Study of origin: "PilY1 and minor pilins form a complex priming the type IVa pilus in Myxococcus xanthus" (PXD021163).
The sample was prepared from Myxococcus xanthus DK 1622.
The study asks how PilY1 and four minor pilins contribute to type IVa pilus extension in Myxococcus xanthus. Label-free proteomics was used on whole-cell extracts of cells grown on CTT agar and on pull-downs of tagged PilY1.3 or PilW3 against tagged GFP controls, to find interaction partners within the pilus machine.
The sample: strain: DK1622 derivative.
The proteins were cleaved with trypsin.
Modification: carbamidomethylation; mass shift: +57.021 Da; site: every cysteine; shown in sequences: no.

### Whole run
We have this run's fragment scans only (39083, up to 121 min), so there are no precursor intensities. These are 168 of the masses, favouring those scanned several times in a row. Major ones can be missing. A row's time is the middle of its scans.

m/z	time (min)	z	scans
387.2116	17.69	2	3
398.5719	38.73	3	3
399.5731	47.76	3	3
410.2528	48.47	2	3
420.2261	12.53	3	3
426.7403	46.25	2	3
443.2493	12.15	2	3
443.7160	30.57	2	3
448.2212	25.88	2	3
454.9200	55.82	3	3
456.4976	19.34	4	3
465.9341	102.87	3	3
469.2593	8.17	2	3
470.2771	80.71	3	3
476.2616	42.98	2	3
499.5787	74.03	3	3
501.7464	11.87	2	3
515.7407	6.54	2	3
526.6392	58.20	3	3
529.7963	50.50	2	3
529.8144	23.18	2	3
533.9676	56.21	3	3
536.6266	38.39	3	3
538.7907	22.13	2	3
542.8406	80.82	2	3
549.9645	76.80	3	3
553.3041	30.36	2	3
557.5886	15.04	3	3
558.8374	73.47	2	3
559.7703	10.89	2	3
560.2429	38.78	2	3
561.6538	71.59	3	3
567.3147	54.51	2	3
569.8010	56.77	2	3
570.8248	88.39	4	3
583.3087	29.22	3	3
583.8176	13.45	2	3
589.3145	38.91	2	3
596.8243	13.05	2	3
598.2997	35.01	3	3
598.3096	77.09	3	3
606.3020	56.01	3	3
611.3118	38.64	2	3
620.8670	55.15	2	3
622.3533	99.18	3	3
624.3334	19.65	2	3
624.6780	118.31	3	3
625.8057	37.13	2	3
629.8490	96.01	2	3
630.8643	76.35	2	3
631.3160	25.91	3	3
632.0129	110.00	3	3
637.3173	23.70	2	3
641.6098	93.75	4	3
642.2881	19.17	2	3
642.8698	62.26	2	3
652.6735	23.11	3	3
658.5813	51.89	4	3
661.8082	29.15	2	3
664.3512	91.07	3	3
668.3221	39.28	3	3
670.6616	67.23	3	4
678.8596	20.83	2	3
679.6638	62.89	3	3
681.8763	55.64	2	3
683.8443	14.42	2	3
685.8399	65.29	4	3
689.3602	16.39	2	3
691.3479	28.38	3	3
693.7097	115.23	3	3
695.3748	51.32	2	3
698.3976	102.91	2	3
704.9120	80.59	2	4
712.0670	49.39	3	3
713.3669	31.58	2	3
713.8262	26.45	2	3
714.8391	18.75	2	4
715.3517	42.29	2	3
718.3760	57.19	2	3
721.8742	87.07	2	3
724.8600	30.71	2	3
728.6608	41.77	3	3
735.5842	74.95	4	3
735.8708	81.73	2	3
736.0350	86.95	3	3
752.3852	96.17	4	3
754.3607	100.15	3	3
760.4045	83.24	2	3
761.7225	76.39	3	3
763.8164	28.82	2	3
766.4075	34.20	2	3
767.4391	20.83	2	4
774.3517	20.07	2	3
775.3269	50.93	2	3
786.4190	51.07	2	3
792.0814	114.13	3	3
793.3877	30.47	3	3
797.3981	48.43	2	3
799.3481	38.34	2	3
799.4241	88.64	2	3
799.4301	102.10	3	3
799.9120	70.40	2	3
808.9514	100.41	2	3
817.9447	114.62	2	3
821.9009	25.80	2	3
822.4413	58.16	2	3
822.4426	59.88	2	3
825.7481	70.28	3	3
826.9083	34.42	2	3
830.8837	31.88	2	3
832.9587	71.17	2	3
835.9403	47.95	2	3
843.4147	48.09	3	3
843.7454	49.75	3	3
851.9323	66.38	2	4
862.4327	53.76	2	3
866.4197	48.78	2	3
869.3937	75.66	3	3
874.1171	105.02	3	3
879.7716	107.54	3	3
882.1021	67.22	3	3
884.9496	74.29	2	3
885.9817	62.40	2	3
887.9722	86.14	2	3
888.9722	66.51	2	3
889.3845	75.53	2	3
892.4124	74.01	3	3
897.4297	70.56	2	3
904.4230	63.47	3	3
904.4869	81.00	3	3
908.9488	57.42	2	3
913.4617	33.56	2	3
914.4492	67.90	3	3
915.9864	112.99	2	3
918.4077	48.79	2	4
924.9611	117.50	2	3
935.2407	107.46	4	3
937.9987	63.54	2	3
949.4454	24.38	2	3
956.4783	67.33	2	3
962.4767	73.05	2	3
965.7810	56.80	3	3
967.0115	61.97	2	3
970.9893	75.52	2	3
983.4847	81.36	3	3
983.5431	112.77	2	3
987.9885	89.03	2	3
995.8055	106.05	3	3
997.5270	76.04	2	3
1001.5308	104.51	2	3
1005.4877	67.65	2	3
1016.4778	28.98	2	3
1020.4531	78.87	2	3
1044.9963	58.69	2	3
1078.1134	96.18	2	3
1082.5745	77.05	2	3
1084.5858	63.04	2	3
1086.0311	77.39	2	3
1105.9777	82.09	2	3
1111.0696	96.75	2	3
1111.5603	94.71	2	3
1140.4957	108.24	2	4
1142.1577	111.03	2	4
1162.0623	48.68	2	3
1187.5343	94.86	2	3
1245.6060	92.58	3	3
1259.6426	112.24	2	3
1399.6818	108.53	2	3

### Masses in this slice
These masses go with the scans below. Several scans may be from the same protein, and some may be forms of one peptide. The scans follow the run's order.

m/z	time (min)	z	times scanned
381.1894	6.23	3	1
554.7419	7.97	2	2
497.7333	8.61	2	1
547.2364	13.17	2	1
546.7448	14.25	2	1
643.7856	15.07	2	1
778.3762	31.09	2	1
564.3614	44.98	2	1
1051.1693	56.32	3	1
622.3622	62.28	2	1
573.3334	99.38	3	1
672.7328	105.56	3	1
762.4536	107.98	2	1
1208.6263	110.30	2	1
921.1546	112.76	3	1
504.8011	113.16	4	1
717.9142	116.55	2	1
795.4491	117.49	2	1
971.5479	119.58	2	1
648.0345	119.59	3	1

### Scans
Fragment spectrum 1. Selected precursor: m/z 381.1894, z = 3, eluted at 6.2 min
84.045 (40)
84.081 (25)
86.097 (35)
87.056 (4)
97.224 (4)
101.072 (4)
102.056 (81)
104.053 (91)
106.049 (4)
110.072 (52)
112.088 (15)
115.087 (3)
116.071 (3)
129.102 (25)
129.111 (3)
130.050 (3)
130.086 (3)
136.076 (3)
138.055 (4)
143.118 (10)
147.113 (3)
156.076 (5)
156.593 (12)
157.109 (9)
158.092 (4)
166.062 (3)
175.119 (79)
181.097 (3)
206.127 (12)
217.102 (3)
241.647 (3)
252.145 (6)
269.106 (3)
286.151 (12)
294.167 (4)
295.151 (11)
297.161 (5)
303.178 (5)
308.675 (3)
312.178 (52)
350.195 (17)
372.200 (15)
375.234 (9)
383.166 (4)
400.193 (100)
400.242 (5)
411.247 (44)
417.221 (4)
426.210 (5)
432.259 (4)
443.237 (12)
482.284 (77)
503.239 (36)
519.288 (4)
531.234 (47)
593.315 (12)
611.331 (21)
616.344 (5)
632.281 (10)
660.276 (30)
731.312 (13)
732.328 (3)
Candidate sequences:
* RENMEAVHR - 99%
From: Phosphoenolpyruvate kinase (MXAN_6823, Q1CXD3)
Fragment ions: E-H2O immonium (84.05), N immonium (87.06), E immonium (102.06), M immonium (104.05), H immonium (110.07), R-NH3 immonium (112.09), a1 (129.11), y2 2+ (156.59), y1-H2O (157.11), y1-NH3 (158.09), y1 (175.12), y3 2+ (206.13), y4 2+ (241.65), b2 (286.15), y2-H2O (294.17), y2-NH3 (295.15), y5-H2O 2+ (297.16), y2 (312.18), a3 (372.20), b3-NH3 (383.17), b3 (400.19), y3 (411.25), y4 (482.28), a4 (503.24), b4 (531.23), y5-H2O (593.32), y5 (611.33), a5 (632.28), b5 (660.28), b6 (731.31)

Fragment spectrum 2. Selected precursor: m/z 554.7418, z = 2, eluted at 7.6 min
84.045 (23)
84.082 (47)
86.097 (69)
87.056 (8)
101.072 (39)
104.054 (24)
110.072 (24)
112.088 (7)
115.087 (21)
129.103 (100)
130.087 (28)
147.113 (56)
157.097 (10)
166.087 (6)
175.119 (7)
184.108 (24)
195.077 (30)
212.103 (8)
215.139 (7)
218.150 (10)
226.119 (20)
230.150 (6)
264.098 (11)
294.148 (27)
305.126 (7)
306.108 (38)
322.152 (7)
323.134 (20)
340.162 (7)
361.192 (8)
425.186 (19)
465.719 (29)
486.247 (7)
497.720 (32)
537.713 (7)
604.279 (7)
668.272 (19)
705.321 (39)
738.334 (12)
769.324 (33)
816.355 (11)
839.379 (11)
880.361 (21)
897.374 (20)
Candidate sequences:
* NPQTNEMM(+15.99)K - 95%
From: DNA-binding protein HU (hup, Q1DCD2)
Fragment ions: E-H2O immonium (84.05), K-NH3 immonium (84.08), a1 (87.06), Q immonium (101.07), M immonium (104.05), y1-H2O (129.10), y1-NH3 (130.09), y1 (147.11), a2 (184.11), b2-NH3 (195.08), b2 (212.10), y2-CH4SO (230.15), y2 (294.15), b3-H2O (322.15), b3-NH3 (323.13), b3 (340.16), y3-CH4SO (361.19), y3 (425.19), y8-CH4SO 2+ (465.72), y8 2+ (497.72), y5-CH4SO (604.28), y5 (668.27), y6-CH4SO (705.32), y6 (769.32), y7-NH3 (880.36), y7 (897.37)

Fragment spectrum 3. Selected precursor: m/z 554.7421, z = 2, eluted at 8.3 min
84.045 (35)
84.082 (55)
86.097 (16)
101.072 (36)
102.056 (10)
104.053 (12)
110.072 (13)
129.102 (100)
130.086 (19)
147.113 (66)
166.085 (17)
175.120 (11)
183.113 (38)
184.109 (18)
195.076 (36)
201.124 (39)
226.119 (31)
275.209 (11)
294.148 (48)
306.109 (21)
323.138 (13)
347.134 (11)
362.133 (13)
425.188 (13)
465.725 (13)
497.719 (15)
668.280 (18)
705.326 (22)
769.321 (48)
The same precursor as scan 2. Shared peaks include that scan's y1, y2, y3, y5, y6 and y8 2+.
Candidate sequences:
* NPQTNEMM(+15.99)K - 85%
* NPQTNEM(+15.99)MK - 15%
These differ only in where the modification sits.
From: DNA-binding protein HU (hup, Q1DCD2)
Fragment ions for the first candidate: E-H2O immonium (84.05), K-NH3 immonium (84.08), Q immonium (101.07), E immonium (102.06), M immonium (104.05), y1-H2O (129.10), y1-NH3 (130.09), y1 (147.11), a2 (184.11), b2-NH3 (195.08), y2 (294.15), b3-NH3 (323.14), y3 (425.19), y8 2+ (497.72), y5 (668.28), y6-CH4SO (705.33), y6 (769.32)

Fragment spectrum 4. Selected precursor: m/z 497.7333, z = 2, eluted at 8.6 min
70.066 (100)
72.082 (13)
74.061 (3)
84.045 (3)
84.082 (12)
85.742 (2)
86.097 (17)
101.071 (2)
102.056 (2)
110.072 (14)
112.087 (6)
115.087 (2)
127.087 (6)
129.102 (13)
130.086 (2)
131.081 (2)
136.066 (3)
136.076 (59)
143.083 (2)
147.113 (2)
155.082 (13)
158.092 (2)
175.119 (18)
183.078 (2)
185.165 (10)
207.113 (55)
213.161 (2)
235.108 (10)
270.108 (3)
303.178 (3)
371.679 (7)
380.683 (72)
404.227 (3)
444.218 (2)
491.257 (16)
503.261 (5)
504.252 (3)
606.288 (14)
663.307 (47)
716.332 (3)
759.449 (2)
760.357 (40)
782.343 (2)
Candidate sequences:
* AYPGDSTQR - 99%
From: Phosphoenolpyruvate kinase (MXAN_6823, Q1CXD3)
Fragment ions: P immonium (70.07), T immonium (74.06), Q-NH3 immonium (84.05), Q immonium (101.07), R-NH3 immonium (112.09), int PG-CO (127.09), Y immonium (136.08), int PG (155.08), y1-NH3 (158.09), y1 (175.12), a2 (207.11), b2 (235.11), int PGD (270.11), y2 (303.18), y7-H2O 2+ (371.68), y7 2+ (380.68), y3 (404.23), y4 (491.26), y5 (606.29), y6 (663.31), y7 (760.36)

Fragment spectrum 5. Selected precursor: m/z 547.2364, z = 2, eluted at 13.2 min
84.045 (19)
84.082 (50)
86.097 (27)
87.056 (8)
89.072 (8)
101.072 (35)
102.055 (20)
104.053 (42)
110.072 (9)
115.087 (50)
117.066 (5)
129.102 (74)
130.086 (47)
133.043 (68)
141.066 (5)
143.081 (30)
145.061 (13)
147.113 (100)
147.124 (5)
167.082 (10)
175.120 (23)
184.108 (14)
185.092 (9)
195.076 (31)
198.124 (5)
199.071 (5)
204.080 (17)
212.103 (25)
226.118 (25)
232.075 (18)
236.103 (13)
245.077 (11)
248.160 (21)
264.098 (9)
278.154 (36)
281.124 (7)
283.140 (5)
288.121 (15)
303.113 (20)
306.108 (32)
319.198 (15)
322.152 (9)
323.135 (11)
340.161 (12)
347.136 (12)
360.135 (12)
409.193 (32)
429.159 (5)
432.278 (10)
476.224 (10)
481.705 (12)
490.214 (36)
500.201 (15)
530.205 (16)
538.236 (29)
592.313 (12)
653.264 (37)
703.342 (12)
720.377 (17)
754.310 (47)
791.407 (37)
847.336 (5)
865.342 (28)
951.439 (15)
Compared with scan 2, this peptide measures about 15.01 Da lighter. Shared peaks include that scan's b2, b3 and y1. Shifted by that mass, divided by the ion's charge: scan 2's y5 to 653.26, y6 to 754.31, y8 2+ to 490.21.
Candidate sequences:
* NPQTN(+0.98)EMMK - 99%
From: DNA-binding protein HU (hup, Q1DCD2)
Fragment ions: E-H2O immonium (84.05), K-NH3 immonium (84.08), a1 (87.06), Q immonium (101.07), E immonium (102.06), M immonium (104.05), y1-H2O (129.10), y1-NH3 (130.09), y1 (147.11), a2 (184.11), b2-NH3 (195.08), b2 (212.10), y2 (278.15), b3-H2O (322.15), b3-NH3 (323.14), b3 (340.16), y3 (409.19), y8-NH3 2+ (481.71), y8 2+ (490.21), y4 (538.24), y5 (653.26), y6 (754.31), y7-NH3 (865.34)

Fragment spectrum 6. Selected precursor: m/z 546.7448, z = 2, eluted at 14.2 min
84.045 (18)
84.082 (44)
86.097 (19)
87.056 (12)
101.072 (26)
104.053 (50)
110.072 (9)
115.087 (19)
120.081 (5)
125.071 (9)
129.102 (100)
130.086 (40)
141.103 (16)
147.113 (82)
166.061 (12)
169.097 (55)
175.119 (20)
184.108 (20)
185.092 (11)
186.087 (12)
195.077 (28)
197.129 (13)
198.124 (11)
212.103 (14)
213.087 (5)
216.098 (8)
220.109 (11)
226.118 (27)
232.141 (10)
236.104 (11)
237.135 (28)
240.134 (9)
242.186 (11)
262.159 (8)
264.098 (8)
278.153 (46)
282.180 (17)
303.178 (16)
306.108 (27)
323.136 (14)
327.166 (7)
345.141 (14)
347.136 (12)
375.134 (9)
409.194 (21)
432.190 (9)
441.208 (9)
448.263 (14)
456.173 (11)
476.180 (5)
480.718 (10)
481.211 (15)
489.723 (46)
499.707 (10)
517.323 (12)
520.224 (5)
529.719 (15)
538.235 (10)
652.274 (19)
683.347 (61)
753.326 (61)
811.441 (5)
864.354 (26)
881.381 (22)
Against scan 5, this peptide measures about 0.98 Da lighter. Shared peaks include scan 5's b2, y1, y2, y3 and y4. Shifted by that mass, divided by the ion's charge: that scan's y5 to 652.27, y6 to 753.33, y8 2+ to 489.72.
Candidate sequences:
* NPQTNEMMK - 99%
From: DNA-binding protein HU (hup, Q1DCD2)
Fragment ions: E-H2O immonium (84.05), K-NH3 immonium (84.08), a1 (87.06), Q immonium (101.07), M immonium (104.05), y1-H2O (129.10), y1-NH3 (130.09), y1 (147.11), a2 (184.11), b2-NH3 (195.08), int PQ-CO (198.12), b2 (212.10), int TN (216.10), int PQ (226.12), y2 (278.15), b3-NH3 (323.14), int PQT (327.17), int TNE (345.14), int NEM (375.13), y3 (409.19), y7-H2O 2+ (432.19), b4 (441.21), int TNEM (476.18), y8-H2O 2+ (480.72), y8-NH3 2+ (481.21), y8 2+ (489.72), y4-H2O (520.22), y4 (538.24), y5 (652.27), y6 (753.33), y7-NH3 (864.35), y7 (881.38)

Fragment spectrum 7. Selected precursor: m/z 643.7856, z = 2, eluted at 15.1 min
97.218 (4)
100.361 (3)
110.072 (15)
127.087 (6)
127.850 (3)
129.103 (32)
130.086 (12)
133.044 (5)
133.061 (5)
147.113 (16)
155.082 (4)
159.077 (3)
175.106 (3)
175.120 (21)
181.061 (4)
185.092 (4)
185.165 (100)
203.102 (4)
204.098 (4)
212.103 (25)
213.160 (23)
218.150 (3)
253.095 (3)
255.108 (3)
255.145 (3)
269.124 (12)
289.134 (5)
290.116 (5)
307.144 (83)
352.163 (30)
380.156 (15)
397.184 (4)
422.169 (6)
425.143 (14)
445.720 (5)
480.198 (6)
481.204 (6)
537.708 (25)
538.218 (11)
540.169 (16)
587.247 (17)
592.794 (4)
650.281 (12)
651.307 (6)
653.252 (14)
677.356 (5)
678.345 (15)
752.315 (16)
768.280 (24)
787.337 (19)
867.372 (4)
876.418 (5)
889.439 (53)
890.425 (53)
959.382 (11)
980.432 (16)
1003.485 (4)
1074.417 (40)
Candidate sequences:
* LVDGDHDIDCK - 99%
From: Protein YjdM (MXAN_6155, Q1CZ87)
Fragment ions: H immonium (110.07), y1-H2O (129.10), y1-NH3 (130.09), C(cam) immonium (133.04), y1 (147.11), a2 (185.17), b2 (213.16), int DH (253.10), y2-H2O (289.13), y2-NH3 (290.12), y2 (307.14), y3 (422.17), int DGDH (425.14), y8 2+ (480.20), int DHDI (481.20), y9 2+ (537.71), y10 2+ (587.25), y5 (650.28), b7 (752.32), y6 (787.34), y8 (959.38), b9 (980.43), y9 (1074.42)

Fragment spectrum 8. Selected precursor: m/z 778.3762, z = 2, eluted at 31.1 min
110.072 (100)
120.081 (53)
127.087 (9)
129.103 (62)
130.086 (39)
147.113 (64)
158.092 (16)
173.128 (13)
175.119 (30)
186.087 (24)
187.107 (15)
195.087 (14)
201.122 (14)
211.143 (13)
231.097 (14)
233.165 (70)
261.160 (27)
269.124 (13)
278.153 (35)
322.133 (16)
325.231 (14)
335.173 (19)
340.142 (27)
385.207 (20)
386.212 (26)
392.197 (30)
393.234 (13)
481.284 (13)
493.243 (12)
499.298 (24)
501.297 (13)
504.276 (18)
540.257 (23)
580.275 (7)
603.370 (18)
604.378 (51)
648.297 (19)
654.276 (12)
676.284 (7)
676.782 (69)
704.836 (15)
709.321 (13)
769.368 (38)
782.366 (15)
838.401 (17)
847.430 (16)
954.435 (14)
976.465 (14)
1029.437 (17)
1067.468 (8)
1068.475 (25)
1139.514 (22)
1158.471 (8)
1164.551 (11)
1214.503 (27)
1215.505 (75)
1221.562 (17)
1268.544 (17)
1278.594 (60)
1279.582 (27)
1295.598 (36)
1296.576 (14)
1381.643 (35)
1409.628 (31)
Candidate sequences:
* FLSEVRDESTGGMK - 98%
From: Type II secretion system protein F domain protein (MXAN_4650, Q1D3F7)
Fragment ions: F immonium (120.08), y1-H2O (129.10), y1-NH3 (130.09), y1 (147.11), a2 (233.17), b2 (261.16), y2 (278.15), y3 (335.17), y4 (392.20), y5 (493.24), y10 2+ (540.26), y6 (580.28), y12 2+ (648.30), y13 2+ (704.84), y7 (709.32), prec-H2O 2+ (769.37), b7 (847.43), b8 (976.47), b10 (1164.55), b11 (1221.56), b12 (1278.59), y12 (1295.60), a13 (1381.64), b13 (1409.63)

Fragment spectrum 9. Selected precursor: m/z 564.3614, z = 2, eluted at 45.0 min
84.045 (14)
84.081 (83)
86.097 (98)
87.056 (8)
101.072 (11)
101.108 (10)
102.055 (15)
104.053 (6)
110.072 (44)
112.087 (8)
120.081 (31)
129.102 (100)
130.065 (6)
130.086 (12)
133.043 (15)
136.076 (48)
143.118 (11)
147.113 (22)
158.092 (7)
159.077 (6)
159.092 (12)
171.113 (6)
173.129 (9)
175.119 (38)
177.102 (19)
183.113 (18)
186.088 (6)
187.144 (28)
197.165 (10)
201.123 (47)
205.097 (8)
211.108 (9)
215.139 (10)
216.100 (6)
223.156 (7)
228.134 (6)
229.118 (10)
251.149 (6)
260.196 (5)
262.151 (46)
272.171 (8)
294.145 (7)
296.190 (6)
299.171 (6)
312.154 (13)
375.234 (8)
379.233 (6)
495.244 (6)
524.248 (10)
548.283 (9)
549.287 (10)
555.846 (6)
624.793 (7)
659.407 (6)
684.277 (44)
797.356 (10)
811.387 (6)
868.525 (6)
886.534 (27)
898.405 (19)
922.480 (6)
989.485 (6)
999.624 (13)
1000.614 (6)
Candidate sequences:
* KLGGIALNTLK - 99%
From: Phosphoenolpyruvate kinase (MXAN_6823, Q1CXD3)
Fragment ions: K-NH3 immonium (84.08), L/I immonium (86.10), N immonium (87.06), a1 (101.11), y1-H2O (129.10), y1-NH3 (130.09), y1 (147.11), y2 (260.20), b8-H2O 2+ (375.23), prec-NH3 2+ (555.85), y6 (659.41), b9 (868.53), y9 (886.53), y10 (999.62)

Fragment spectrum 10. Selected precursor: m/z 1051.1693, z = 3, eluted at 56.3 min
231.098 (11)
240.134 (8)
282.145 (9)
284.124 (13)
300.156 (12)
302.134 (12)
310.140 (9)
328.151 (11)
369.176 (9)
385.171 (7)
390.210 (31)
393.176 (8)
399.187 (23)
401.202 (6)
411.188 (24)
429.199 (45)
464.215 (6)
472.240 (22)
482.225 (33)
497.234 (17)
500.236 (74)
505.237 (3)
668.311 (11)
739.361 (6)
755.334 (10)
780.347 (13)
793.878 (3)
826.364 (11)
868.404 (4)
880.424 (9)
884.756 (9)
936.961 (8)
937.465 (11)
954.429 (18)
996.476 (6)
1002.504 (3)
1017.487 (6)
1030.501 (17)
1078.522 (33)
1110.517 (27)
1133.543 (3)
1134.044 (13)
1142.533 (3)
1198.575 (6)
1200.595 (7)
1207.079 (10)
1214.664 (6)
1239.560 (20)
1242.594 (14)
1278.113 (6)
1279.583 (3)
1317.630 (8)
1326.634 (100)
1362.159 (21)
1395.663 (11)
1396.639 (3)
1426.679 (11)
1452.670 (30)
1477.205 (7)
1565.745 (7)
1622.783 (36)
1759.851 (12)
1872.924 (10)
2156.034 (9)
Candidate sequences:
* TPTEAPAAEQPADLHGLGGVEGVQASYDQSR - 99%
From: Methyltransferase type 12 domain-containing protein (MXAN_0512, Q1DEZ2)
Fragment ions: int TE (231.10), int APA (240.13), b3-H2O (282.15), int PAD (284.12), b3 (300.16), int TEA (302.13), int PTE-H2O (310.14), int PTE (328.15), int EAPA (369.18), y3 (390.21), int PTEA (399.19), a4 (401.20), b4-H2O (411.19), b4 (429.20), a5 (472.24), b5-H2O (482.23), int PAAEQ (497.23), b5 (500.24), y4 (505.24), b8 (739.36), y6 (755.33), b16 2+ (793.88), y7 (826.36), b9 (868.40), y17 2+ (880.42), y18 2+ (936.96), y18 2+ isotope (937.47), y8 (954.43), b10 (996.48), y30 3+ (1017.49), y21 2+ (1078.52), y10 (1110.52), y22-H2O 2+ (1133.54), y22-NH3 2+ (1134.04), y23-NH3 2+ (1198.58), y23 2+ (1207.08), y11 (1239.56), b26 2+ (1242.59), y25 2+ (1278.11), b13 (1279.58), y26-H2O 2+ (1317.63), y26 2+ (1326.63), y27 2+ (1362.16), y13 (1395.66), y28 2+ (1426.68), y14 (1452.67), y29 2+ (1477.21), y15 (1565.75), y16 (1622.78), y17 (1759.85), y18 (1872.92), y21 (2156.03)

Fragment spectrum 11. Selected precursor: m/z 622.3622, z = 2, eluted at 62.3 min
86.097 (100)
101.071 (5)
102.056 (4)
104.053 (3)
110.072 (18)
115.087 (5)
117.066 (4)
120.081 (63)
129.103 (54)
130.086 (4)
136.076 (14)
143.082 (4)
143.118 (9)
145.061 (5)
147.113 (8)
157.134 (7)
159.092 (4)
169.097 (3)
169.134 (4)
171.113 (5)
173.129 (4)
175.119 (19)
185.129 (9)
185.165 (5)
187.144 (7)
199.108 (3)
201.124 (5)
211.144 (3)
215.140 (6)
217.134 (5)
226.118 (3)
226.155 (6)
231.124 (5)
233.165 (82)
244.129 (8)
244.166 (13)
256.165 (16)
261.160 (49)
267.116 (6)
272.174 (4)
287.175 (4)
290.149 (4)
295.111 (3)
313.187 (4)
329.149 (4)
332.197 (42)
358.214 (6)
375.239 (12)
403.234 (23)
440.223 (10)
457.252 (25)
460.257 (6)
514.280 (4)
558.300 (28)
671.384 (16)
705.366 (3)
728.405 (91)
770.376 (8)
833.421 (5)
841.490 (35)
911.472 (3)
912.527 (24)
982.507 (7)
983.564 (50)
Candidate sequences:
* FIAALGITPGQR - 99%
From: Methyltransferase type 12 domain-containing protein (MXAN_0512, Q1DEZ2)
Fragment ions: L/I immonium (86.10), Q immonium (101.07), int AA-CO (115.09), F immonium (120.08), int AA (143.08), int LG-CO (143.12), int IA-CO (157.13), int LG (171.11), y1 (175.12), int IA (185.13), int IT-CO (187.14), int TP (199.11), int IT (215.14), a2 (233.17), int IAA (256.17), b2 (261.16), int AALG (313.19), b3 (332.20), a4 (375.24), b4 (403.23), y4-NH3 (440.22), y4 (457.25), y5 (558.30), y6 (671.38), y7 (728.41), y8 (841.49), y9 (912.53), y10 (983.56)

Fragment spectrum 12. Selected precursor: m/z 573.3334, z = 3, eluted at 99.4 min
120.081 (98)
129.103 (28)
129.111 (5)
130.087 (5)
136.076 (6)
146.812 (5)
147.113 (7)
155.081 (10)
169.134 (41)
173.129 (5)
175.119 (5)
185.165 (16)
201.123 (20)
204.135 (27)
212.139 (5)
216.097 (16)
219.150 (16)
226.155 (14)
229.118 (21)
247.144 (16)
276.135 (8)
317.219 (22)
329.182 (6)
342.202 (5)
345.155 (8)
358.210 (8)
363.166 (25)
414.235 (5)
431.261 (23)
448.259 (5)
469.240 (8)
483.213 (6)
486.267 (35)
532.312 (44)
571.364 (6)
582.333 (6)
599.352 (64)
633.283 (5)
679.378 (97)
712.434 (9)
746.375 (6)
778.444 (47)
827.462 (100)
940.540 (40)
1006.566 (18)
Candidate sequences:
* KSAAQILDIVFTNIGK - 99%
From: DNA-binding protein HU (hup, Q1DCD2)
Fragment ions: F immonium (120.08), y1-H2O (129.10), y1-NH3 (130.09), y1 (147.11), int LD-CO (201.12), y2 (204.14), int TN (216.10), int VF-CO (219.15), int LD (229.12), int VF (247.14), y3 (317.22), int TNI (329.18), int ILD (342.20), int FTN-H2O (345.16), b4 (358.21), int FTN (363.17), b8 2+ (414.24), y4 (431.26), b5-NH3 (469.24), b5 (486.27), y5 (532.31), b6 (599.35), y6 (679.38), b7 (712.43), y7 (778.44), b8 (827.46), b9 (940.54), y9 (1006.57)

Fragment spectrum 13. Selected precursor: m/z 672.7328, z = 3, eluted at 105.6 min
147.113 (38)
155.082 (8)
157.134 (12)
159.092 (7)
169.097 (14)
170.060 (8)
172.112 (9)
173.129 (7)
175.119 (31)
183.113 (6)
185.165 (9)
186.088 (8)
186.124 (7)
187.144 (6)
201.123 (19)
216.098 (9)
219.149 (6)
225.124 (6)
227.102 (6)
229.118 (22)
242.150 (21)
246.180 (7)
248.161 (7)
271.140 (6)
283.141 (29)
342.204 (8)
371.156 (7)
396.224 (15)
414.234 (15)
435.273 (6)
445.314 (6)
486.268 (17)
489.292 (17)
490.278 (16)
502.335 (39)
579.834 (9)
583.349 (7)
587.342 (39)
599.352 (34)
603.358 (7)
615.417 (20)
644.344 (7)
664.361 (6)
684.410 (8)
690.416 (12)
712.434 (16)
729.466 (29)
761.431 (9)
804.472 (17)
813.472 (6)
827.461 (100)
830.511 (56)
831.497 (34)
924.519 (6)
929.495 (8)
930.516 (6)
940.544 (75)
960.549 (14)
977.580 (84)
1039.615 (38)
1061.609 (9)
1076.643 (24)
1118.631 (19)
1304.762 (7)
Relative to scan 12, this peptide measures about 298.20 Da heavier. The peaks in common include scan 12's b5, b6, b7, b8, b8 2+, b9 and y1. Shifted by that mass: that scan's y2 to 502.34 (y5 here), y3 to 615.42 (y6 here), y4 to 729.47 (y7 here), y5 to 830.51 (y8 here), y6 to 977.58 (y9 here).
Candidate sequences:
* KSAAQILDIVFTNIGKAVK - 99%
From: DNA-binding protein HU (hup, Q1DCD2)
Fragment ions: y1 (147.11), int GK (186.12), int LD-CO (201.12), int TN (216.10), int LD (229.12), int QI (242.15), y2 (246.18), int AAQ (271.14), int ILD (342.20), b8 2+ (414.23), y4 (445.31), b5 (486.27), y9 2+ (489.29), y5 (502.34), b6 (599.35), y6 (615.42), b7 (712.43), y7 (729.47), y8-NH3 (813.47), b8 (827.46), y8 (830.51), b9 (940.54), y9-NH3 (960.55), y9 (977.58), b10 (1039.62), y10 (1076.64), y12 (1304.76)

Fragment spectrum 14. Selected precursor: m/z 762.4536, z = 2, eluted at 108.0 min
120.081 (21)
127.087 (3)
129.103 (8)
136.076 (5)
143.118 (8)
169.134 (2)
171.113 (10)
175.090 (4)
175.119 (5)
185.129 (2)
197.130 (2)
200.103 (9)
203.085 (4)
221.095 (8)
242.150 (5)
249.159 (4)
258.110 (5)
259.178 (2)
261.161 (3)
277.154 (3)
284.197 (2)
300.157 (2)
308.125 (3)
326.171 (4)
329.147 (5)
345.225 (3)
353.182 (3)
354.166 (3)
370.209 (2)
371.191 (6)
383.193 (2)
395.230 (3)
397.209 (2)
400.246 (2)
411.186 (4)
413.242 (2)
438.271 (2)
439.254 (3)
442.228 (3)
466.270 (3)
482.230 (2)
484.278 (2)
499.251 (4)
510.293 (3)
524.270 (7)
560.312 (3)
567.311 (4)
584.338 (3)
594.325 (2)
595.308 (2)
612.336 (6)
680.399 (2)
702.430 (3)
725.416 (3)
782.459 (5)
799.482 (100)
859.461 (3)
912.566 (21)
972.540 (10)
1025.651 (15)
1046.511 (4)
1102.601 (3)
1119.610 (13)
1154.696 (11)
Candidate sequences:
* GLAQELLPPFIGIR - 99%
From: Phosphoenolpyruvate kinase (MXAN_6823, Q1CXD3)
Fragment ions: F immonium (120.08), a2 (143.12), b2 (171.11), y1 (175.12), int LA (185.13), int AQ (200.10), b3 (242.15), int QE (258.11), int FI (261.16), int IGI (284.20), int AQE (329.15), y3 (345.23), b4-NH3 (353.18), b4 (370.21), int QEL (371.19), y7 2+ (400.25), int LAQE (442.23), b5-NH3 (482.23), int QELL (484.28), b5 (499.25), a6 (584.34), b6-H2O (594.33), b6-NH3 (595.31), b6 (612.34), y6 (702.43), b7 (725.42), y7-NH3 (782.46), y7 (799.48), y8 (912.57), y9 (1025.65), y10 (1154.70)

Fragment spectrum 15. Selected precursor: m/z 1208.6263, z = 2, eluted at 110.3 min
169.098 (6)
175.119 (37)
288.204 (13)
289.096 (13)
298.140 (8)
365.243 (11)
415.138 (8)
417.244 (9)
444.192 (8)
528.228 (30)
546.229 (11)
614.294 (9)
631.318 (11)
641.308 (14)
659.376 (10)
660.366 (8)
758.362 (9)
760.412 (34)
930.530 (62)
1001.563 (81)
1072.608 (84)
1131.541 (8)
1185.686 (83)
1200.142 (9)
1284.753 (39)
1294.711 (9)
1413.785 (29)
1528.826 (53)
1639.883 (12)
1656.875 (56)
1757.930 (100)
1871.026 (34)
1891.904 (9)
Candidate sequences:
* GLSCGALTQDEVLAAGLTLEELR - 99%
From: Phosphoenolpyruvate kinase (MXAN_6823, Q1CXD3)
Fragment ions: y1 (175.12), y2 (288.20), int CGA (289.10), y3 (417.24), b6-H2O (528.23), b6 (546.23), b7-H2O (641.31), y5 (659.38), y6 (760.41), y8 (930.53), y9 (1001.56), y10 (1072.61), y11 (1185.69), y12 (1284.75), y13 (1413.79), y14 (1528.83), y15-NH3 (1639.88), y15 (1656.88), y16 (1757.93), y17 (1871.03)

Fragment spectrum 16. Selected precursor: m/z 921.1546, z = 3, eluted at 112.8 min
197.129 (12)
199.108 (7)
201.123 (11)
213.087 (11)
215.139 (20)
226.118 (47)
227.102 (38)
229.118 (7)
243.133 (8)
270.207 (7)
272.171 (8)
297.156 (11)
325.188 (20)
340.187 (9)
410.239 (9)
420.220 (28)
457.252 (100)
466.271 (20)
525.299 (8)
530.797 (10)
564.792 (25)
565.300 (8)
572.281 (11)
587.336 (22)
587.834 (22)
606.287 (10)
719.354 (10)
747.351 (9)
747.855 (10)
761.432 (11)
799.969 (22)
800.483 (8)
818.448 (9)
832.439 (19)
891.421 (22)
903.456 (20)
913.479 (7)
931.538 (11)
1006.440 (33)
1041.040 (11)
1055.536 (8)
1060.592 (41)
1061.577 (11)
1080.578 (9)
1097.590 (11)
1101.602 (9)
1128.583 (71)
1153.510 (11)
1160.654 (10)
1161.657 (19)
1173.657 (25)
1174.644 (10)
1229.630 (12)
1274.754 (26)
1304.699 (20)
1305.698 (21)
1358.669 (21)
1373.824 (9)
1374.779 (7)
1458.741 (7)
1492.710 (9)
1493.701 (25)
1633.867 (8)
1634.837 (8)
Candidate sequences:
* HGLPVGTVGIELMVETPQALFDPQGR - 99%
From: Phosphoenolpyruvate kinase (MXAN_6823, Q1CXD3)
Fragment ions: int PV (197.13), int TP (199.11), int TV (201.12), int DP (213.09), int IE-CO (215.14), int PQ (226.12), int VE (229.12), int IE (243.13), int PQA (297.16), int PQAL (410.24), y4 (457.25), b10 2+ (466.27), b11 2+ (530.80), y10 2+ (564.79), y5 (572.28), b12 2+ (587.34), b12 2+ isotope (587.83), y6 (719.35), b8 (761.43), b9 (818.45), y7 (832.44), y8 (903.46), b10 (931.54), b11 (1060.59), y10 (1128.58), b12 (1173.66), y11 (1229.63), b13 (1304.70), b13 isotope (1305.70), y12 (1358.67), b16 (1633.87)
Likely co-fragmented peptide: AIADTLEGVQGIVPELFDGLDADGSTR/3 at m/z 920.46, with y4 (420.22), y6 (606.29), y9 (891.42), y10 (1006.44), b11 (1055.54), y11 (1153.51)

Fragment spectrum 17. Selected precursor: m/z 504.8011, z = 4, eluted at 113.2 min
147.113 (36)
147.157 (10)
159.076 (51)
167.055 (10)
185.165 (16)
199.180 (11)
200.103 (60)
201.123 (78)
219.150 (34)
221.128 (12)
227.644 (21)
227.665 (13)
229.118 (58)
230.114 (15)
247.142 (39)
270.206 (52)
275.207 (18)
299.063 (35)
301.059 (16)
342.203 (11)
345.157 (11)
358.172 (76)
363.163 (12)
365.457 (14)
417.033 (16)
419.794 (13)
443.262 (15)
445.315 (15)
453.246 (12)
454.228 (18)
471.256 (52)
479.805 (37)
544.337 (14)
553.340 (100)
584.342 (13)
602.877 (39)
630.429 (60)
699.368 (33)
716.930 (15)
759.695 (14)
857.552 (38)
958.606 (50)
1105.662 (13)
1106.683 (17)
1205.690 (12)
Candidate sequences:
* SAAQILDIVFTNIGKAVKK - 99%
From: DNA-binding protein HU (hup, Q1DCD2)
Fragment ions: y1 (147.11), b2 (159.08), int AQ (200.10), int LD-CO (201.12), int LD (229.12), b3 (230.11), y2 (275.21), int ILD (342.20), int FTN-H2O (345.16), b4 (358.17), int FTN (363.16), a5 (443.26), y4 (445.32), b5-H2O (453.25), b5-NH3 (454.23), b5 (471.26), y9 2+ (479.81), y10-H2O 2+ (544.34), y10 2+ (553.34), b6 (584.34), y11 2+ (602.88), y6 (630.43), b7 (699.37), y13 2+ (716.93), y8 (857.55), y9 (958.61), y10 (1105.66)

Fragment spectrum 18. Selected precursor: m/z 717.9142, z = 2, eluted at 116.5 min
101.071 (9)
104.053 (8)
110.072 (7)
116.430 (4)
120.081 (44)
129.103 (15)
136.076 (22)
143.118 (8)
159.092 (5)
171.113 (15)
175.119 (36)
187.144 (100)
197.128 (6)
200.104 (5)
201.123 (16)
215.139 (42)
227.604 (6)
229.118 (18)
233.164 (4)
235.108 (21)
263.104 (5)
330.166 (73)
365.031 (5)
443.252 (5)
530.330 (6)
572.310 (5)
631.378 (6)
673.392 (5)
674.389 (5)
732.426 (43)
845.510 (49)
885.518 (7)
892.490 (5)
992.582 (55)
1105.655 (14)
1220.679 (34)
Candidate sequences:
* TLDLFLTTLLER - 99%
From: Phosphoenolpyruvate kinase (MXAN_6823, Q1CXD3)
Fragment ions: F immonium (120.08), y1 (175.12), a2 (187.14), b2-H2O (197.13), int LD-CO (201.12), b2 (215.14), int LD (229.12), b3 (330.17), b4 (443.25), y4 (530.33), b5-H2O (572.31), y5 (631.38), y6 (732.43), y7 (845.51), y8 (992.58), y9 (1105.66), y10 (1220.68)

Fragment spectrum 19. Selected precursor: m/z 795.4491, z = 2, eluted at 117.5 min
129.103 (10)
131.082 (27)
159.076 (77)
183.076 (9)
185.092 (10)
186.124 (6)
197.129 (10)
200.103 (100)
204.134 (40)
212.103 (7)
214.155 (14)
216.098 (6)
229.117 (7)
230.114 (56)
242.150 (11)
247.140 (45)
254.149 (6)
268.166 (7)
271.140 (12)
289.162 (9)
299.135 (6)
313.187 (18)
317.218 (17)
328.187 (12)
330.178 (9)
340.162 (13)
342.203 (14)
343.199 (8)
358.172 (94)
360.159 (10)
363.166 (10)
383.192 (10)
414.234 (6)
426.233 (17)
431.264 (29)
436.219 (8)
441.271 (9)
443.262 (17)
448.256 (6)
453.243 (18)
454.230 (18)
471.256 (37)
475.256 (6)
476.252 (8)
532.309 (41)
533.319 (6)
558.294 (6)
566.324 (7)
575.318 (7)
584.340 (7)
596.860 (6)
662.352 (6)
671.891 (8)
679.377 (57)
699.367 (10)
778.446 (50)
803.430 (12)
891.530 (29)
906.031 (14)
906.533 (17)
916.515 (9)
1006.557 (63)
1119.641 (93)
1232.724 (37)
Compared with scan 12, this peptide measures about 128.09 Da lighter. Shared peaks include scan 12's y2, y3, y4, y5, y6, y7 and y9. Shifted by that mass: scan 12's b4 to 230.11 (b3 here), b5 to 358.17 (b4 here), b6 to 471.26 (b5 here), b7 to 584.34 (b6 here), b8 to 699.37 (b7 here).
Candidate sequences:
* SAAQILDIVFTNIGK - 99%
From: DNA-binding protein HU (hup, Q1DCD2)
Fragment ions: y1-H2O (129.10), a2 (131.08), b2 (159.08), y2-H2O (186.12), int AQ (200.10), y2 (204.13), b3-H2O (212.10), int QI-CO (214.16), int TN (216.10), int LD (229.12), b3 (230.11), int QI (242.15), int AAQ (271.14), int AQI (313.19), y3 (317.22), int DIV (328.19), a4 (330.18), b4-H2O (340.16), int ILD (342.20), b4 (358.17), int FTN (363.17), y4-NH3 (414.23), y4 (431.26), int LDIV (441.27), a5 (443.26), b5-H2O (453.24), b5-NH3 (454.23), b5 (471.26), int DIVF (475.26), int FTNI (476.25), y5 (532.31), b6-H2O (566.32), b6 (584.34), y6-NH3 (662.35), y12-H2O 2+ (671.89), y6 (679.38), b7 (699.37), y7 (778.45), y8 (891.53), y9 (1006.56), y10 (1119.64), y11 (1232.72)

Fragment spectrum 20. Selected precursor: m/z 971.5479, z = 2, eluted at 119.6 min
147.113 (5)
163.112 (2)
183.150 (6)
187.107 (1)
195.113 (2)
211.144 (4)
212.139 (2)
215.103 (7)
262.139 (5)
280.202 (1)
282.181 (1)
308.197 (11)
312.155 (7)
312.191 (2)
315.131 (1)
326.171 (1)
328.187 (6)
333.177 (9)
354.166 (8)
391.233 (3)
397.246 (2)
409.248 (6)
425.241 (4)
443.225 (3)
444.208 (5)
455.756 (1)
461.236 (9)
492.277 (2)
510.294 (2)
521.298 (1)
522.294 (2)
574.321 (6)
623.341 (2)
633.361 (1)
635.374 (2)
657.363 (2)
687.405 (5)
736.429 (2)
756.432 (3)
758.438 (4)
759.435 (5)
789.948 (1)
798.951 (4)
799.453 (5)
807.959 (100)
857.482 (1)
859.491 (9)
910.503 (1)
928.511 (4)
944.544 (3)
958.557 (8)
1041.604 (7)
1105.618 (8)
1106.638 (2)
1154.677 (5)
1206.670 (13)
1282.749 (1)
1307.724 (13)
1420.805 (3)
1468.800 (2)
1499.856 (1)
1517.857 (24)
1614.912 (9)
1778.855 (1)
Candidate sequences:
* VDLPPLTTFVTALIQADK - 99%
From: Type II secretion system protein F domain protein (MXAN_4650, Q1D3F7)
Fragment ions: y1 (147.11), int LP-CO (183.15), a2 (187.11), int PP (195.11), int LP (211.14), b2 (215.10), y2 (262.14), int LPP (308.20), int PLT (312.19), int QAD (315.13), int DLP (326.17), b3 (328.19), y3 (333.18), a4 (397.25), int PPLT (409.25), b4 (425.24), y4-H2O (443.23), y4-NH3 (444.21), y4 (461.24), int PPLTT (510.29), b5 (522.29), y5 (574.32), b6 (635.37), int PPLTTF (657.36), y6 (687.41), b7 (736.43), y7 (758.44), y14 2+ (759.44), y15-H2O 2+ (798.95), y15-NH3 2+ (799.45), y15 2+ (807.96), y8 (859.49), y9 (958.56), y10 (1105.62), y11 (1206.67), y12 (1307.72), y13 (1420.81), y14-H2O (1499.86), y14 (1517.86), y15 (1614.91)

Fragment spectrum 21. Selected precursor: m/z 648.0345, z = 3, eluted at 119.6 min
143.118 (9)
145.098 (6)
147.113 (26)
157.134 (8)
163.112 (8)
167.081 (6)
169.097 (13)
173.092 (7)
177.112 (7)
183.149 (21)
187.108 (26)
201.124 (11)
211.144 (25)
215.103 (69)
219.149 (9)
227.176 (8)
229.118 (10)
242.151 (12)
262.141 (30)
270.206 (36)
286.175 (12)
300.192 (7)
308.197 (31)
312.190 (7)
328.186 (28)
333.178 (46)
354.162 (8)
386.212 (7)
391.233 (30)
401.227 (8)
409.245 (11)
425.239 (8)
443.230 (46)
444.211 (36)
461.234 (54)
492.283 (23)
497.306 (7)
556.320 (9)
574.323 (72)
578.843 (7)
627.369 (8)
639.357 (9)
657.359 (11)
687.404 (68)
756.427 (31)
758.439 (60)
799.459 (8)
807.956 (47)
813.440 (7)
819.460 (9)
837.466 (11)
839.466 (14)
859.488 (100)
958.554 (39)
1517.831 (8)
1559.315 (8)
Same neutral mass as scan 20, at another charge and at about the same time. The peaks in common include that scan's y3, y4, y5, y6, y7, y8, y9 and y15 2+.
Candidate sequences:
* VDLPPLTTFVTALIQADK - 99%
From: Type II secretion system protein F domain protein (MXAN_4650, Q1D3F7)
Fragment ions: int TA-CO (145.10), y1 (147.11), int TA (173.09), int LP-CO (183.15), a2 (187.11), int VT (201.12), int LP (211.14), b2 (215.10), int LI (227.18), int DL (229.12), int IQ (242.15), y2 (262.14), int TAL (286.18), a3 (300.19), int LPP (308.20), int PLT (312.19), b3 (328.19), y3 (333.18), int PPLT (409.25), b4 (425.24), y4-NH3 (444.21), y4 (461.23), y5 (574.32), int PPLTTF (657.36), y6 (687.40), y7 (758.44), y15 2+ (807.96), b8-H2O (819.46), b8 (837.47), y8 (859.49), y9 (958.55)

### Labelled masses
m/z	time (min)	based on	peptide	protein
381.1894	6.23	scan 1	RENMEAVHR	Phosphoenolpyruvate kinase (Q1CXD3)
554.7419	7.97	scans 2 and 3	NPQTNEMM(+15.99)K	hup
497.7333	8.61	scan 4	AYPGDSTQR	Phosphoenolpyruvate kinase (Q1CXD3)
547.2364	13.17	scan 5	NPQTN(+0.98)EMMK	hup
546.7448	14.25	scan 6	NPQTNEMMK	hup
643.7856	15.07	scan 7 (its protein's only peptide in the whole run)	LVDGDHDIDCK	Protein YjdM (Q1CZ87) (rests on one peptide)
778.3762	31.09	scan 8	FLSEVRDESTGGMK	Type II secretion system protein F domain protein (Q1D3F7)
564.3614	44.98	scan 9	KLGGIALNTLK	Phosphoenolpyruvate kinase (Q1CXD3)
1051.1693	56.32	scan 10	TPTEAPAAEQPADLHGLGGVEGVQASYDQSR	Methyltransferase type 12 domain-containing protein (Q1DEZ2)
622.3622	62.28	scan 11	FIAALGITPGQR	Methyltransferase type 12 domain-containing protein (Q1DEZ2)
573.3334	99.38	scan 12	KSAAQILDIVFTNIGK	hup
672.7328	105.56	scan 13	KSAAQILDIVFTNIGKAVK	hup
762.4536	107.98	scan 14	GLAQELLPPFIGIR	Phosphoenolpyruvate kinase (Q1CXD3)
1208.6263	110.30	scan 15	GLSCGALTQDEVLAAGLTLEELR	Phosphoenolpyruvate kinase (Q1CXD3)
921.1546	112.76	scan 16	HGLPVGTVGIELMVETPQALFDPQGR	Phosphoenolpyruvate kinase (Q1CXD3)
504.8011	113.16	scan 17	SAAQILDIVFTNIGKAVKK	hup
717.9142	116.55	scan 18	TLDLFLTTLLER	Phosphoenolpyruvate kinase (Q1CXD3)
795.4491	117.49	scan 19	SAAQILDIVFTNIGK	hup
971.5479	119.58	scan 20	VDLPPLTTFVTALIQADK	Type II secretion system protein F domain protein (Q1D3F7)
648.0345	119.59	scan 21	VDLPPLTTFVTALIQADK	Type II secretion system protein F domain protein (Q1D3F7)

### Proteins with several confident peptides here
- Scans 1, 4, 9, 14, 15, 16 and 18: 7 peptides of Phosphoenolpyruvate kinase (MXAN_6823, Q1CXD3). These scans cover residues 33-41, 61-71, 142-155, 170-181, 217-242, 329-337 and 420-442 of its 460 residues.
- Scans 2, 3, 5, 6, 12, 13, 17 and 19: 5 peptides of DNA-binding protein HU (hup, Q1DCD2). These scans cover residues 19-38 and 62-70 of its 89 residues.
- Scans 8, 20 and 21: 2 peptides of Type II secretion system protein F domain protein (MXAN_4650, Q1D3F7). These scans cover residues 36-49 and 213-230 of its 296 residues.
- Scans 10 and 11: 2 peptides of Methyltransferase type 12 domain-containing protein (MXAN_0512, Q1DEZ2). These scans cover residues 67-97 and 102-113 of its 254 residues.